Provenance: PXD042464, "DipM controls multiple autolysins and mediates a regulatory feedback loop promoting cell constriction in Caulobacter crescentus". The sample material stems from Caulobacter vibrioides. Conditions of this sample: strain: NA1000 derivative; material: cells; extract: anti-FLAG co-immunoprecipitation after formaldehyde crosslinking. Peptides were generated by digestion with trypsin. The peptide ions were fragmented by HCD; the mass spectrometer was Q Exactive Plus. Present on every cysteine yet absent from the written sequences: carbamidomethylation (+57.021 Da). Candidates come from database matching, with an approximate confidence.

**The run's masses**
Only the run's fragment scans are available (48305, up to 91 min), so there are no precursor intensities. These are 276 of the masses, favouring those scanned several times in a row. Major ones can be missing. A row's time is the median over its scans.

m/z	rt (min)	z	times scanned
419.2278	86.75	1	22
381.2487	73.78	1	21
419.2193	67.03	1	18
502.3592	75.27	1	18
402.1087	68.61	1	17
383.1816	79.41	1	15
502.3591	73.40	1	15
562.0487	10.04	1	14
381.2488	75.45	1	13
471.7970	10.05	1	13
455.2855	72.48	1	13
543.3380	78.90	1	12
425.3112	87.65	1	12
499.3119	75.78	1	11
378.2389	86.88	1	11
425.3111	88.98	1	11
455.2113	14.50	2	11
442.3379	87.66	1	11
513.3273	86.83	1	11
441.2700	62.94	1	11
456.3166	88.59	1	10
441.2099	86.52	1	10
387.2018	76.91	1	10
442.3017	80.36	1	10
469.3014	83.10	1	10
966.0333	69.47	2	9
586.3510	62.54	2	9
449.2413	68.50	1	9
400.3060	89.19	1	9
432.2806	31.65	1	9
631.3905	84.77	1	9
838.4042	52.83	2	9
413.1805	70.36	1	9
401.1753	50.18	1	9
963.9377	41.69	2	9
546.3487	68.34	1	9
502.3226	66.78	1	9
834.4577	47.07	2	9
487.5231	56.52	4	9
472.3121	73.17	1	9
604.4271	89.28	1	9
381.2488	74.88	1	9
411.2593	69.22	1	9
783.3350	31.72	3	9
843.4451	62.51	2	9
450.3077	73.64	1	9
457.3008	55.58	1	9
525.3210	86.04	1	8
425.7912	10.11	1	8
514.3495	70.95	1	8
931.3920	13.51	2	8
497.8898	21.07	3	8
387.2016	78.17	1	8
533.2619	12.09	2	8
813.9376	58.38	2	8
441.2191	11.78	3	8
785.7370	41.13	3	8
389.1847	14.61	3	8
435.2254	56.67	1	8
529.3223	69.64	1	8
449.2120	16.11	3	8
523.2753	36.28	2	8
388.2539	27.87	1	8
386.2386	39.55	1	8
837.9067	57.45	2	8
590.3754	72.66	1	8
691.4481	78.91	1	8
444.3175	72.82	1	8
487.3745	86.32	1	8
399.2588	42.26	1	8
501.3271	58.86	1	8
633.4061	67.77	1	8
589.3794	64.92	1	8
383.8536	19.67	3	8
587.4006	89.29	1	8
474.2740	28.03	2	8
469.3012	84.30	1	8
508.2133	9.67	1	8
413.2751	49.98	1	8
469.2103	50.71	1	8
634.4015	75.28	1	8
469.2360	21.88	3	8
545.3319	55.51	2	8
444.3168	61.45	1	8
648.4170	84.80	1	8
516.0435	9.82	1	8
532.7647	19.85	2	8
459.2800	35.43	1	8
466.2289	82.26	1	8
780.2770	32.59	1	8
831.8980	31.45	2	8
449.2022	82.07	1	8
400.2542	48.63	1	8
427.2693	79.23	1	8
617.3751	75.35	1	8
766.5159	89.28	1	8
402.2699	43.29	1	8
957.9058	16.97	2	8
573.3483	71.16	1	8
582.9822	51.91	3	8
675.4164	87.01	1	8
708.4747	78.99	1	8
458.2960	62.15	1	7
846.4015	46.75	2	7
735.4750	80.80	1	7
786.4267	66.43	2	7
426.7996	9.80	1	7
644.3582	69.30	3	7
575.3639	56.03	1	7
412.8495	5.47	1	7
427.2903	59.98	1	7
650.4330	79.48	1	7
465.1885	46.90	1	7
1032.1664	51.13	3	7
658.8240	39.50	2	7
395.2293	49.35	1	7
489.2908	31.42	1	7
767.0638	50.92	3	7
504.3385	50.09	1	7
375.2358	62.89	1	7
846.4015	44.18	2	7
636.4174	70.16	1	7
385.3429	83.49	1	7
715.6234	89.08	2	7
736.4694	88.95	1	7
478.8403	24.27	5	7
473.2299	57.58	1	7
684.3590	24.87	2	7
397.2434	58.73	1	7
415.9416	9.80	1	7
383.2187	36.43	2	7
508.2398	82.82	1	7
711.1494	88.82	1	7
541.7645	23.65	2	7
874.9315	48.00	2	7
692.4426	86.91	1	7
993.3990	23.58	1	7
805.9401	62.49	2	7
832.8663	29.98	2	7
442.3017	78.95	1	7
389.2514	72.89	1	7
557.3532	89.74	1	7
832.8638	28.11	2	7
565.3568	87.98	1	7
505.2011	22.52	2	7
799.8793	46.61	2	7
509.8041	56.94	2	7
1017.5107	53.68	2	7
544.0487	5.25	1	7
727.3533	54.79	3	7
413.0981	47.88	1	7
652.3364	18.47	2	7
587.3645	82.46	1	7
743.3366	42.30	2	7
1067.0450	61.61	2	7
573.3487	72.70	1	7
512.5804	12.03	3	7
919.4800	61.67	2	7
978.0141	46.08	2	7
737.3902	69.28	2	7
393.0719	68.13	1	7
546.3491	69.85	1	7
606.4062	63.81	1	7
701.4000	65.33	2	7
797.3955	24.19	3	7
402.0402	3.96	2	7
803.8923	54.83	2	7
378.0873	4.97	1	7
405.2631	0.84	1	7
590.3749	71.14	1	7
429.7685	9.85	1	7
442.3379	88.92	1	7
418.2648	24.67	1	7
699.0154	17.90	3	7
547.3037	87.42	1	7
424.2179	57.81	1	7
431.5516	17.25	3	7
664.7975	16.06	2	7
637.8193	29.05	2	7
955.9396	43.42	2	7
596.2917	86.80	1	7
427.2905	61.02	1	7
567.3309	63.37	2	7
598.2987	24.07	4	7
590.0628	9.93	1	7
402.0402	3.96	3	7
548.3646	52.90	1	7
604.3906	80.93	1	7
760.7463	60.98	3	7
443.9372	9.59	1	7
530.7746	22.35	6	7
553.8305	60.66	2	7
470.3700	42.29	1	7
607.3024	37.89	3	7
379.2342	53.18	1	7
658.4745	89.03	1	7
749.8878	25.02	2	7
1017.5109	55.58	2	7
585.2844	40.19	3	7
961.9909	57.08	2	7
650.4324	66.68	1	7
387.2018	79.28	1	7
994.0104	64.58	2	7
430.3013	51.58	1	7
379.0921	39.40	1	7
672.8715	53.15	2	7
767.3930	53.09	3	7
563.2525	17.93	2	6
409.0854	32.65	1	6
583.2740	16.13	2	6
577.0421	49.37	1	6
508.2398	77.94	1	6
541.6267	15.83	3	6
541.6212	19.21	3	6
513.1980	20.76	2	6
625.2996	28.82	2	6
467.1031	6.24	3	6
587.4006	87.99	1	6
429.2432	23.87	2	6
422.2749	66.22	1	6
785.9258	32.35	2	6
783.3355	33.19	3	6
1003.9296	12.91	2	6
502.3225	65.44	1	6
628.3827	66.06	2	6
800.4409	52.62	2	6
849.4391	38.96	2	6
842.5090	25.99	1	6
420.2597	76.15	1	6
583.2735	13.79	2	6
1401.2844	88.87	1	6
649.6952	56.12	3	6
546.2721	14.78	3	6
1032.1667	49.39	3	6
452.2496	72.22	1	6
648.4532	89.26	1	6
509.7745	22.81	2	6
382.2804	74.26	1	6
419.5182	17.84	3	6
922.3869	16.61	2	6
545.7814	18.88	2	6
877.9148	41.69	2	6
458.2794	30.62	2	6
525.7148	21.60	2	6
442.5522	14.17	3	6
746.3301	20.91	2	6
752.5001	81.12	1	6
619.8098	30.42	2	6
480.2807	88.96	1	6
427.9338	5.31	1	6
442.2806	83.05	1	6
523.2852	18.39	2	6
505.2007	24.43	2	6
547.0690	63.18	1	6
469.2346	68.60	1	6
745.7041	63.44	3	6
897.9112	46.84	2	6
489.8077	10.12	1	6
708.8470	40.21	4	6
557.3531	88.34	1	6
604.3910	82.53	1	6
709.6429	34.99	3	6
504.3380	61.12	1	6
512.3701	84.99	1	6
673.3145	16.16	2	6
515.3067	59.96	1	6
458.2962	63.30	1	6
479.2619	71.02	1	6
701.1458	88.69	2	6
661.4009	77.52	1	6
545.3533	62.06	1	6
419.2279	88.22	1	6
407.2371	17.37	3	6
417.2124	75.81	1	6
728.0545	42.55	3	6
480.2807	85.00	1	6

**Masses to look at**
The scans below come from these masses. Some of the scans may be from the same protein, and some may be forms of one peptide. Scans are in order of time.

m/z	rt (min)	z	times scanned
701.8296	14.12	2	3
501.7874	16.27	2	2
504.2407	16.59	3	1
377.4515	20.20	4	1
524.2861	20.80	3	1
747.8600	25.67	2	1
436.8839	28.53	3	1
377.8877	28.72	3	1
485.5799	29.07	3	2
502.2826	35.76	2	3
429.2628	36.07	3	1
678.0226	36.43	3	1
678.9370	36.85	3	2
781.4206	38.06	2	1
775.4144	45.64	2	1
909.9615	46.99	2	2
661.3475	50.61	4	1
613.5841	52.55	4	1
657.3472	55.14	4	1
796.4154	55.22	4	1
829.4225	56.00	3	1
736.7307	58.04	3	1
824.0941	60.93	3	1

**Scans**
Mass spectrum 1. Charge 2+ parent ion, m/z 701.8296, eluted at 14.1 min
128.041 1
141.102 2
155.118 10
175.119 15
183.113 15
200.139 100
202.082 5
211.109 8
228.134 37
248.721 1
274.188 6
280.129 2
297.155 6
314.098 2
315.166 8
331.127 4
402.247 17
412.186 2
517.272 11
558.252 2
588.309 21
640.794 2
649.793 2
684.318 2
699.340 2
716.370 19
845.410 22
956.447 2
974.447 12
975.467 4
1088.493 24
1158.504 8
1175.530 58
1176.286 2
Annotation: {"175.119": "y1+", "274.188": "y2+", "402.247": "y3+", "517.272": "y4+", "588.309": "y5+", "716.370": "y6+", "845.410": "y7+", "974.447": "y8+", "1088.493": "y9+", "1175.530": "y10+", "228.134": "b2+", "315.166": "b3+", "558.252": "b5+", "699.340": "y6-NH3+", "956.447": "y8-H2O+", "1158.504": "y10-NH3+", "211.109": "b2-NH3+", "297.155": "b3-H2O+", "412.186": "b4-NH3+", "200.139": "a2+", "202.082": "internal SN", "331.127": "internal SNE"}
Interpretation: NLSNEEQADQVR
ID confidence: confident, 99%
From: Inosine-5'-monophosphate dehydrogenase (guaB, A0A0H3C768)

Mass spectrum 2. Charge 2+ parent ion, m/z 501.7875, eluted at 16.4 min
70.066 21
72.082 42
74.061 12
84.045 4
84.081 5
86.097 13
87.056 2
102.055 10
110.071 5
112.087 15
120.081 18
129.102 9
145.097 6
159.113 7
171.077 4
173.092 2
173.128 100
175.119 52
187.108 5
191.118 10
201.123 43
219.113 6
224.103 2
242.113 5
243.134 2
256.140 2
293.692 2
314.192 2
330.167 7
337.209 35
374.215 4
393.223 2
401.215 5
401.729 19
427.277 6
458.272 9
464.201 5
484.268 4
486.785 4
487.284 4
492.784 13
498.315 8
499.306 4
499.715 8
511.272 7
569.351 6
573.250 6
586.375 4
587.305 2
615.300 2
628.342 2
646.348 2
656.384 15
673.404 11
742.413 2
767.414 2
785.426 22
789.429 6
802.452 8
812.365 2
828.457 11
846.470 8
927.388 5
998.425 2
Annotation: {"175.119": "y1+", "586.375": "y5+", "293.692": "y5++", "673.404": "y6+", "337.209": "y6++", "802.452": "y7+", "401.729": "y7++", "458.272": "y8++", "201.123": "b2+", "330.167": "b3+", "828.457": "b8+", "314.192": "y2-NH3+", "427.277": "y3-NH3+", "498.315": "y4-NH3+", "569.351": "y5-NH3+", "656.384": "y6-NH3+", "785.426": "y7-NH3+", "173.128": "a2+", "492.784": "precursor-H2O++", "243.134": "internal LE", "84.045": "E-H2O immonium", "86.097": "L/I immonium", "102.055": "E immonium", "112.087": "R-NH3 immonium"}
Interpretation: SLESAALRR
ID confidence: confident, 99%
From: Aminotransferase (CCNA_01603, A0A0H3C8I0)

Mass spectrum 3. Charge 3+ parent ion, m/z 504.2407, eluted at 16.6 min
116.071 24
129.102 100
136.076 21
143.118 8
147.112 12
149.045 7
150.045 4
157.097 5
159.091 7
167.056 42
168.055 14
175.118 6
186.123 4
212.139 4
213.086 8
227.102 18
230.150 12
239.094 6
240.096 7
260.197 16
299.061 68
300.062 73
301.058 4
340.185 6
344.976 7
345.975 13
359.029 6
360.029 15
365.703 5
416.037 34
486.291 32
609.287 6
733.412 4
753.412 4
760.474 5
Annotation: {"147.112": "y1+", "260.197": "y2+", "486.291": "y4+", "230.150": "b2+", "609.287": "b5+", "129.102": "y1-H2O+", "212.139": "b2-H2O+", "136.076": "Y immonium"}
Interpretation: TKYTDPDGM(+15.99)PELK
ID confidence: probable, 90%
From: Aminotransferase (CCNA_01603, A0A0H3C8I0)

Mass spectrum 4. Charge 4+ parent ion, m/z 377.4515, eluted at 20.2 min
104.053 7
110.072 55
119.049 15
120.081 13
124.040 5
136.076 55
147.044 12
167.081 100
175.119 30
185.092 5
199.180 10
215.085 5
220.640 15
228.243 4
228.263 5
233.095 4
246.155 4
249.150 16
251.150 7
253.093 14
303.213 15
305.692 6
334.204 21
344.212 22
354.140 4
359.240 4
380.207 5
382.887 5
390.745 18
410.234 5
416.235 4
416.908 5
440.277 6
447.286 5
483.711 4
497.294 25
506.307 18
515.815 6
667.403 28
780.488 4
Annotation: {"175.119": "y1+", "303.213": "y2+", "440.277": "y3+", "220.640": "y3++", "497.294": "y4+", "249.150": "y4++", "305.692": "y5++", "667.403": "y6+", "334.204": "y6++", "780.488": "y7+", "390.745": "y7++", "447.286": "y8++", "515.815": "y9++", "344.212": "y9+++", "416.235": "y11+++", "233.095": "a2+", "251.150": "internal HL", "253.093": "internal DH", "354.140": "internal TDH", "104.053": "M immonium", "110.072": "H immonium"}
Interpretation: EMTDHLIGLGHKR
ID confidence: confident, 99%
From: SalR-family ligand-binding transcriptional regulator (CCNA_02401, A0A0H3CAD0)

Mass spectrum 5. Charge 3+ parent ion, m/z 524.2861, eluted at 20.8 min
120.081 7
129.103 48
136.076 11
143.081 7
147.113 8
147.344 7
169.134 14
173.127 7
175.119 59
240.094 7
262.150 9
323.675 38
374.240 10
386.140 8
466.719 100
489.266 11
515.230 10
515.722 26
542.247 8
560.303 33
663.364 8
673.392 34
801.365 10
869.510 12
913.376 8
Annotation: {"147.113": "y1+", "374.240": "y4+", "489.266": "y5+", "560.303": "y6+", "673.392": "y7+", "869.510": "y9+", "143.081": "b2+", "129.103": "y1-H2O+"}
Interpretation: AAKESNTPVIADGGIK
ID confidence: probable, 90%
From: Inosine-5'-monophosphate dehydrogenase (guaB, A0A0H3C768)

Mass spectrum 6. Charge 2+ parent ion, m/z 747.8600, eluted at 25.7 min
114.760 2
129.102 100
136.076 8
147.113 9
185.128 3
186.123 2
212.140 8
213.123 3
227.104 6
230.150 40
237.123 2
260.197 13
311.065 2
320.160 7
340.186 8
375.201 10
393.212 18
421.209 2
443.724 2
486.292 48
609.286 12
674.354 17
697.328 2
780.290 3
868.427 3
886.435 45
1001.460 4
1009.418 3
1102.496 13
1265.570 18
Against scan 3, the neutral mass is about 15.99 Da lighter. Recurring here: that scan's b2+, b5+, y1+, y2+ and y4+.
Annotation: {"147.113": "y1+", "260.197": "y2+", "486.292": "y4+", "674.354": "y6+", "886.435": "y8+", "443.724": "y8++", "1001.460": "y9+", "1102.496": "y10+", "1265.570": "y11+", "697.328": "y12++", "230.150": "b2+", "393.212": "b3+", "609.286": "b5+", "1009.418": "b9+", "129.102": "y1-H2O+", "868.427": "y8-H2O+", "212.140": "b2-H2O+", "213.123": "b2-NH3+", "375.201": "b3-H2O+", "227.104": "internal PE", "340.186": "internal PEL", "136.076": "Y immonium"}
Interpretation: TKYTDPDGMPELK
ID confidence: confident, 99%
From: Aminotransferase (CCNA_01603, A0A0H3C8I0)

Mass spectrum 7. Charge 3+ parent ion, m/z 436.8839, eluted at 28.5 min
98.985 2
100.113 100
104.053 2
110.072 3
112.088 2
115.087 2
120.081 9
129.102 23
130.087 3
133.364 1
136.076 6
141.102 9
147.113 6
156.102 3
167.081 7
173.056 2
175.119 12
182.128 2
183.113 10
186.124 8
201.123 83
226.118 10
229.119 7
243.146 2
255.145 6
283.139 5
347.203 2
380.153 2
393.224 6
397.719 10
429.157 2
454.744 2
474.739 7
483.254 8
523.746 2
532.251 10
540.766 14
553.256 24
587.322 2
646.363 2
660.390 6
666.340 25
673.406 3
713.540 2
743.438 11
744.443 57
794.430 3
Annotation: {"175.119": "y1+", "393.224": "y3+", "553.256": "y4+", "666.340": "y5+", "794.430": "y6+", "397.719": "y6++", "454.744": "y7++", "483.254": "y8++", "540.766": "y9++", "229.119": "b2+", "474.739": "y8-NH3++", "532.251": "y9-NH3++", "201.123": "a2+", "173.056": "internal DG", "243.146": "internal NK", "112.088": "R-NH3 immonium", "120.081": "F immonium"}
Interpretation: DLDGNKLCAFR
ID confidence: confident, 99%
From: Glyoxalase family protein (CCNA_01038, A0A0H3C765)

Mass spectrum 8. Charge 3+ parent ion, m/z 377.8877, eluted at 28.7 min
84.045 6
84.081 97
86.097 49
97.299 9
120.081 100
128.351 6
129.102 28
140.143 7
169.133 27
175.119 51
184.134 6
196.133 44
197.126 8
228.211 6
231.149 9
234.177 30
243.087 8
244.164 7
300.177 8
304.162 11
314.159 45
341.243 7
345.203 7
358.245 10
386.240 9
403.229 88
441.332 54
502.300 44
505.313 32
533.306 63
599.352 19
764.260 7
Annotation: {"175.119": "y1+", "304.162": "y2+", "403.229": "y3+", "502.300": "y4+", "599.352": "y5+", "300.177": "y5++", "386.240": "b4+", "533.306": "b5+", "358.245": "a4+", "505.313": "a5+", "169.133": "internal PV-CO", "197.126": "internal PV", "84.045": "E-H2O immonium", "84.081": "K-NH3 immonium", "86.097": "L/I immonium", "120.081": "F immonium"}
Interpretation: KISGFPVVER
ID confidence: confident, 99%
From: Inosine-5'-monophosphate dehydrogenase (guaB, A0A0H3C768)

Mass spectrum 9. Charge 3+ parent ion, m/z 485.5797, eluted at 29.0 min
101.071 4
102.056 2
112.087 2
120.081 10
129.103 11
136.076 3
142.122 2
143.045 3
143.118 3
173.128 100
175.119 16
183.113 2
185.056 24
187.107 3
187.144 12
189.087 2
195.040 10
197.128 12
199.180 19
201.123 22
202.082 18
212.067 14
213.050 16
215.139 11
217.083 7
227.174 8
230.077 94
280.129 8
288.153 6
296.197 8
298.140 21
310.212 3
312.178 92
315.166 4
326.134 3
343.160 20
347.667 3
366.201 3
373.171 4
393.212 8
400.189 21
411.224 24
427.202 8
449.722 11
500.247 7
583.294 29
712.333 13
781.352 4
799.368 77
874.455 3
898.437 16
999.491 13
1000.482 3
Annotation: {"175.119": "y1+", "312.178": "y2+", "427.202": "y3+", "583.294": "y5+", "712.333": "y6+", "799.368": "y7+", "400.189": "y7++", "898.437": "y8+", "449.722": "y8++", "999.491": "y9+", "500.247": "y9++", "230.077": "b2+", "343.160": "b3+", "347.667": "y6-H2O++", "781.352": "y7-H2O+", "212.067": "b2-H2O+", "213.050": "b2-NH3+", "326.134": "b3-NH3+", "202.082": "a2+", "315.166": "a3+", "173.128": "internal TV-CO", "183.113": "internal TV-H2O", "187.107": "internal VS", "187.144": "internal IT-CO", "189.087": "internal SE-CO", "197.128": "internal IT-H2O", "199.180": "internal LI-CO", "201.123": "internal TV", "215.139": "internal IT", "217.083": "internal SE", "227.174": "internal LI", "288.153": "internal TVS", "373.171": "internal VSEG", "102.056": "E immonium", "112.087": "R-NH3 immonium"}
Interpretation: DNLITVSEGVDHR
ID confidence: confident, 99%
From: Inosine-5'-monophosphate dehydrogenase (guaB, A0A0H3C768)

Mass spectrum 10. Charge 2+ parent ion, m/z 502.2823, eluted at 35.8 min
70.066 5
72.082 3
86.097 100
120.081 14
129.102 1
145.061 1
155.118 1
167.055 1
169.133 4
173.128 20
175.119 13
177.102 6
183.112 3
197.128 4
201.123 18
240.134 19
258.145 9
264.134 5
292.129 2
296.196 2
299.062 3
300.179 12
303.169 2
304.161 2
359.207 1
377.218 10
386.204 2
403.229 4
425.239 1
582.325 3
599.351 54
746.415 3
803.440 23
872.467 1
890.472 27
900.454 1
Relative to scan 8, the neutral mass is about 128.09 Da lighter. Shared peaks include scan 8's y1+, y2+, y3+, y5+ and y5++. Moved by the same mass: that scan's b4+ to 258.145 (b3+ here).
Annotation: {"175.119": "y1+", "304.161": "y2+", "403.229": "y3+", "599.351": "y5+", "300.179": "y5++", "746.415": "y6+", "803.440": "y7+", "890.472": "y8+", "201.123": "b2+", "258.145": "b3+", "386.204": "y3-NH3+", "582.325": "y5-NH3+", "872.467": "y8-H2O+", "183.112": "b2-H2O+", "240.134": "b3-H2O+", "173.128": "a2+", "145.061": "internal SG", "169.133": "internal PV-CO", "197.128": "internal PV", "292.129": "internal SGF", "296.196": "internal PVV", "425.239": "internal PVVE", "70.066": "P immonium", "72.082": "V immonium", "86.097": "L/I immonium", "120.081": "F immonium"}
Interpretation: ISGFPVVER
ID confidence: confident, 99%
From: Inosine-5'-monophosphate dehydrogenase (guaB, A0A0H3C768)

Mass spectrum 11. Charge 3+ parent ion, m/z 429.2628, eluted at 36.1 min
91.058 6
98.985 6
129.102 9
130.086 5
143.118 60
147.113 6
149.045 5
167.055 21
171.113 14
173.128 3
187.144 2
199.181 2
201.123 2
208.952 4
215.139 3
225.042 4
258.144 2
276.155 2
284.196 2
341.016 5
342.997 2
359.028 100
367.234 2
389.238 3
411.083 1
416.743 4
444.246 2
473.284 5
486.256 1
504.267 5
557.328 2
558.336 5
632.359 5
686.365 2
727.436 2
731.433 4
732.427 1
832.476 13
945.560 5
Annotation: {"147.113": "y1+", "276.155": "y2+", "389.238": "y3+", "504.267": "y4+", "632.359": "y5+", "731.433": "y6+", "832.476": "y7+", "416.743": "y7++", "945.560": "y8+", "473.284": "y8++", "558.336": "y10++", "171.113": "b2+", "129.102": "y1-H2O+", "130.086": "y1-NH3+", "258.144": "y2-H2O+", "486.256": "y4-H2O+", "143.118": "a2+", "173.128": "internal TV-CO", "187.144": "internal IT-CO", "201.123": "internal TV", "215.139": "internal IT", "284.196": "internal GLI", "444.246": "internal TVKD"}
Interpretation: AVGLITVKDIEK
ID confidence: confident, 99%
From: Inosine-5'-monophosphate dehydrogenase (guaB, A0A0H3C768)

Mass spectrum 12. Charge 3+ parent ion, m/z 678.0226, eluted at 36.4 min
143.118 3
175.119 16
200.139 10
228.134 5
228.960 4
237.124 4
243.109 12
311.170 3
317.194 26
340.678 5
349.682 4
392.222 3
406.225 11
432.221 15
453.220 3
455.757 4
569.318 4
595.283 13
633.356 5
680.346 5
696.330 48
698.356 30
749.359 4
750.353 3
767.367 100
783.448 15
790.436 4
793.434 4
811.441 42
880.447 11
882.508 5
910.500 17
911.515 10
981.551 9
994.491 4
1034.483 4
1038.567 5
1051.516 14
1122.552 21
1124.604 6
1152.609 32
Annotation: {"175.119": "y1+", "317.194": "y3+", "432.221": "y4+", "595.283": "y5+", "696.330": "y6+", "767.367": "y7+", "880.447": "y8+", "994.491": "y9+", "1051.516": "y10+", "1122.552": "y11+", "698.356": "b6+", "349.682": "b6++", "811.441": "b7+", "406.225": "b7++", "910.500": "b8+", "455.757": "b8++", "981.551": "b9+", "1038.567": "b10+", "1152.609": "b11+", "633.356": "b12++", "749.359": "y7-H2O+", "1034.483": "y10-NH3+", "453.220": "b4-H2O+", "680.346": "b6-H2O+", "340.678": "b6-H2O++", "793.434": "b7-H2O+", "783.448": "a7+", "882.508": "a8+", "200.139": "internal VQ-CO", "228.134": "internal VQ", "243.109": "internal AGN"}
Interpretation: EANRVQIVAGNIATYDAAR
ID confidence: confident, 99%
From: Inosine-5'-monophosphate dehydrogenase (guaB, A0A0H3C768)

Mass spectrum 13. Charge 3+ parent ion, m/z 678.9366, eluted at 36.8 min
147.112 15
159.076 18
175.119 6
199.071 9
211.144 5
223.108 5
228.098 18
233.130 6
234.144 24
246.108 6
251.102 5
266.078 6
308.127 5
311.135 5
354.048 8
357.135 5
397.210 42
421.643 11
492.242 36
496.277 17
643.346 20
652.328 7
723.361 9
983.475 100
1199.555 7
Annotation: none made
Interpretation: unknown

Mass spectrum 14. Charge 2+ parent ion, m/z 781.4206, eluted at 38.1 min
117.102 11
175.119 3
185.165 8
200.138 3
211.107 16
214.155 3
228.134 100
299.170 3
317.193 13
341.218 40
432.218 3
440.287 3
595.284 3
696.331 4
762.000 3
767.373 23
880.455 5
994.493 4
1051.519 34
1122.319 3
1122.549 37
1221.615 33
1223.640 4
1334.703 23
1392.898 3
Against scan 12, the neutral mass is about 470.22 Da lighter. Recurring here: that scan's y4+, y5+, y6+, y7+, y8+, y9+, y10+ and y11+. Shifted by that mass: that scan's b6+ to 228.134 (b2+ here), b7+ to 341.218 (b3+ here), b8+ to 440.287 (b4+ here).
Annotation: {"175.119": "y1+", "317.193": "y3+", "432.218": "y4+", "595.284": "y5+", "696.331": "y6+", "767.373": "y7+", "880.455": "y8+", "994.493": "y9+", "1051.519": "y10+", "1122.549": "y11+", "1221.615": "y12+", "1334.703": "y13+", "228.134": "b2+", "341.218": "b3+", "440.287": "b4+", "211.107": "b2-NH3+", "200.138": "a2+", "299.170": "internal NIA"}
Interpretation: VQIVAGNIATYDAAR
ID confidence: confident, 99%
From: Inosine-5'-monophosphate dehydrogenase (guaB, A0A0H3C768)

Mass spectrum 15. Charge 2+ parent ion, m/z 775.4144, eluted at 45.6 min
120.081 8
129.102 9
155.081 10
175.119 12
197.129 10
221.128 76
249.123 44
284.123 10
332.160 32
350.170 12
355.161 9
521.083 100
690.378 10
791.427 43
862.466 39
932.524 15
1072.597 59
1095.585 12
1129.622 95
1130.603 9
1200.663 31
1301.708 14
Annotation: {"175.119": "y1+", "690.378": "y6+", "791.427": "y7+", "862.466": "y8+", "1072.597": "y10+", "1129.622": "y11+", "1200.663": "y12+", "1301.708": "y13+", "249.123": "b2+", "350.170": "b3+", "332.160": "b3-H2O+", "221.128": "a2+", "155.081": "internal GP", "120.081": "F immonium"}
Interpretation: TFTAGPLATSEVSLR
ID confidence: confident, 99%
From: Ring hydroxylating dioxygenase, alpha-subunit (CCNA_03222, A0A0H3CB50)

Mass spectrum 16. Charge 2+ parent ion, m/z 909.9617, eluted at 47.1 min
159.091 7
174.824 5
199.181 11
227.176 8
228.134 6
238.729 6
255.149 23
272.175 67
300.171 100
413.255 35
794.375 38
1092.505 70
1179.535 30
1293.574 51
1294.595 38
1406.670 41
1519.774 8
Annotation: {"794.375": "y8+", "1092.505": "y11+", "1179.535": "y12+", "1293.574": "y13+", "1406.670": "y14+", "1519.774": "y15+", "300.171": "b2+", "413.255": "b3+", "272.175": "a2+", "199.181": "internal LI-CO", "227.176": "internal LI", "228.134": "internal IN", "159.091": "W immonium"}
Interpretation: WLIINSPSNPSGGAYSR
ID confidence: probable, 90%
From: Aminotransferase (CCNA_01603, A0A0H3C8I0)

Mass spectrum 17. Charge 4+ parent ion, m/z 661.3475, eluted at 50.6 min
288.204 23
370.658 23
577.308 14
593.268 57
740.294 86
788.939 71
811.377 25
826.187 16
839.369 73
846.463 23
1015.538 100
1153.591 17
Annotation: {"288.204": "y2+", "1015.538": "y9+", "788.939": "y14++", "593.268": "b5+", "740.294": "b6+", "370.658": "b6++", "839.369": "b7+", "1153.591": "y21-NH3++", "811.377": "a7+"}
Interpretation: RYESGM(+15.99)VINPLTIHPDTTLAEIR
ID confidence: probable, 90%
From: Inosine-5'-monophosphate dehydrogenase (guaB, A0A0H3C768)

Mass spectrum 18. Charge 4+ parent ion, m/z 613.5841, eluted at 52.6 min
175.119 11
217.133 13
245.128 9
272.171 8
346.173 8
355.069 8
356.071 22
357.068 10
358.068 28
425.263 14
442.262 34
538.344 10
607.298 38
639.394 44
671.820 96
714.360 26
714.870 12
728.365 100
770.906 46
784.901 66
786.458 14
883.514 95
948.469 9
Annotation: {"175.119": "y1+", "425.263": "y3+", "538.344": "y4+", "639.394": "y5+", "786.458": "y6+", "883.514": "y7+", "442.262": "y7++", "607.298": "b12++", "671.820": "b13++", "728.365": "b14++", "784.901": "b15++", "217.133": "internal PF-CO", "245.128": "internal PF"}
Interpretation: SRGGASTERPVDELLPFTLIHR
ID confidence: probable, 90%
From: SalR-family ligand-binding transcriptional regulator (CCNA_02401, A0A0H3CAD0)

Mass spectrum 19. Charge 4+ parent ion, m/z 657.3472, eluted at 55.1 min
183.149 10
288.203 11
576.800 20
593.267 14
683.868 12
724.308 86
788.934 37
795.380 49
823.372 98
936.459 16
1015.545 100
Against scan 17, the neutral mass is about 16.00 Da lighter. Shared peaks include that scan's b5+, y2+, y9+ and y14++. Shifted by that mass: scan 17's b6+ to 724.308, b7+ to 823.372.
Annotation: {"288.203": "y2+", "1015.545": "y9+", "576.800": "y10++", "683.868": "y12++", "788.934": "y14++", "593.267": "b5+", "724.308": "b6+", "823.372": "b7+", "936.459": "b8+", "795.380": "a7+"}
Interpretation: RYESGMVINPLTIHPDTTLAEIR
ID confidence: probable, 90%
From: Inosine-5'-monophosphate dehydrogenase (guaB, A0A0H3C768)

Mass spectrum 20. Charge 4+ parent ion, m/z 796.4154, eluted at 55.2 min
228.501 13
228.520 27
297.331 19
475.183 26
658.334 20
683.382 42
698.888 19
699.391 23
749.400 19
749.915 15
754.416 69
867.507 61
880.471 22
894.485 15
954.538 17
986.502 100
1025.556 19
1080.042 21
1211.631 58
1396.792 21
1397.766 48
Annotation: {"1396.792": "y13+", "698.888": "y13++", "880.471": "y16++", "986.502": "y18++", "683.382": "b7+", "754.416": "b8+", "867.507": "b9+", "954.538": "b10+", "1025.556": "b11+", "1211.631": "b13+", "475.183": "internal PDFD", "699.391": "y13++ isotope"}
Interpretation: AAGRDVIALSAGEPDFDTPDNIKNAAIEAIK
ID confidence: probable, 90%
From: Aminotransferase (CCNA_01603, A0A0H3C8I0)

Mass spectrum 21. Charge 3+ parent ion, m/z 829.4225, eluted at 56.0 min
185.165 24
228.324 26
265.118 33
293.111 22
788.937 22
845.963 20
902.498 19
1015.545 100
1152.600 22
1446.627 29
Annotation: {"1015.545": "y9+", "1152.600": "y10+", "788.937": "y14++", "845.963": "y15++", "902.498": "y16++", "293.111": "b2+", "265.118": "a2+"}
Interpretation: YESGM(+15.99)VINPLTIHPDTTLAEIR
ID confidence: probable, 90%
From: Inosine-5'-monophosphate dehydrogenase (guaB, A0A0H3C768)

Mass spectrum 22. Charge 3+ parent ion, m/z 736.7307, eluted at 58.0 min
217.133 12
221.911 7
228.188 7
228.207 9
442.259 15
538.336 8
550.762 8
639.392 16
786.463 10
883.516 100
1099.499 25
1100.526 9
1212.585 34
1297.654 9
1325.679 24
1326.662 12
Compared with scan 18, this peptide measures about 243.14 Da lighter. Recurring here: that scan's y4+, y5+, y6+, y7+ and y7++.
Annotation: {"538.336": "y4+", "639.392": "y5+", "786.463": "y6+", "883.516": "y7+", "442.259": "y7++", "1099.499": "b11+", "1212.585": "b12+", "1325.679": "b13+"}
Interpretation: GGASTERPVDELLPFTLIHR
ID confidence: probable, 90%
From: SalR-family ligand-binding transcriptional regulator (CCNA_02401, A0A0H3CAD0)

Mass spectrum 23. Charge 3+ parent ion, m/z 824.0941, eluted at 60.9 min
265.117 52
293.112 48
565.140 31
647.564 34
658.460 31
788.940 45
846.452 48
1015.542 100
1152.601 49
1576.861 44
Relative to scan 21, this peptide measures about 15.99 Da lighter. Shared peaks include that scan's b2+, y9+, y10+ and y14++.
Annotation: {"1015.542": "y9+", "1152.601": "y10+", "1576.861": "y14+", "788.940": "y14++", "293.112": "b2+", "265.117": "a2+"}
Interpretation: YESGMVINPLTIHPDTTLAEIR
ID confidence: possible, 60%
From: Inosine-5'-monophosphate dehydrogenase (guaB, A0A0H3C768), if the peptide is right

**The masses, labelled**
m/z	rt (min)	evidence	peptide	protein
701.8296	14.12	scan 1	NLSNEEQADQVR	guaB
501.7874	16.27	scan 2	SLESAALRR	Aminotransferase (A0A0H3C8I0)
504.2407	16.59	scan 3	TKYTDPDGM(+15.99)PELK	Aminotransferase (A0A0H3C8I0)
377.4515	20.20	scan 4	EMTDHLIGLGHKR	SalR-family ligand-binding transcriptional regulator (A0A0H3CAD0)
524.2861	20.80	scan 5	AAKESNTPVIADGGIK	guaB
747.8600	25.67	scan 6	TKYTDPDGMPELK	Aminotransferase (A0A0H3C8I0)
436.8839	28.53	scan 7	DLDGNKLCAFR	Glyoxalase family protein (A0A0H3C765)
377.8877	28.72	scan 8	KISGFPVVER	guaB
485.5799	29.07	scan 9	DNLITVSEGVDHR	guaB
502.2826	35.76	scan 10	ISGFPVVER	guaB
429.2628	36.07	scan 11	AVGLITVKDIEK	guaB
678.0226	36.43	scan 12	EANRVQIVAGNIATYDAAR	guaB
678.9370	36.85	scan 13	unassigned	-
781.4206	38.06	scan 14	VQIVAGNIATYDAAR	guaB
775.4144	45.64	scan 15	TFTAGPLATSEVSLR	Ring hydroxylating dioxygenase, alpha-subunit (A0A0H3CB50)
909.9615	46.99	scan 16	WLIINSPSNPSGGAYSR	Aminotransferase (A0A0H3C8I0)
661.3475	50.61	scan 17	RYESGM(+15.99)VINPLTIHPDTTLAEIR	guaB
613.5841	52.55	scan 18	SRGGASTERPVDELLPFTLIHR	SalR-family ligand-binding transcriptional regulator (A0A0H3CAD0)
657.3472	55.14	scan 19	RYESGMVINPLTIHPDTTLAEIR	guaB
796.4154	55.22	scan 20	AAGRDVIALSAGEPDFDTPDNIKNAAIEAIK	Aminotransferase (A0A0H3C8I0)
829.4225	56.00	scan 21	YESGM(+15.99)VINPLTIHPDTTLAEIR	guaB
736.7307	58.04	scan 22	GGASTERPVDELLPFTLIHR	SalR-family ligand-binding transcriptional regulator (A0A0H3CAD0)
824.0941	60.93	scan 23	YESGMVINPLTIHPDTTLAEIR (uncertain)	guaB, if the peptide is right

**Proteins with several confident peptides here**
- Scans 1, 5, 8, 9, 10, 11, 12, 14, 17, 19 and 21: 10 peptides of Inosine-5'-monophosphate dehydrogenase (guaB, A0A0H3C768). These scans cover residues 71-82, 86-108, 115-124, 155-167, 190-201, 265-283 and 325-340 of its 487 residues. Scan 23 may belong here too.
- Scans 2, 3, 6, 16 and 20: 4 peptides of Aminotransferase (CCNA_01603, A0A0H3C8I0). These scans cover residues 2-10, 28-58, 62-74 and 167-183 of its 400 residues.
- Scans 4, 18 and 22: 3 peptides of SalR-family ligand-binding transcriptional regulator (CCNA_02401, A0A0H3CAD0). These scans cover residues 180-192 and 321-342 of its 350 residues.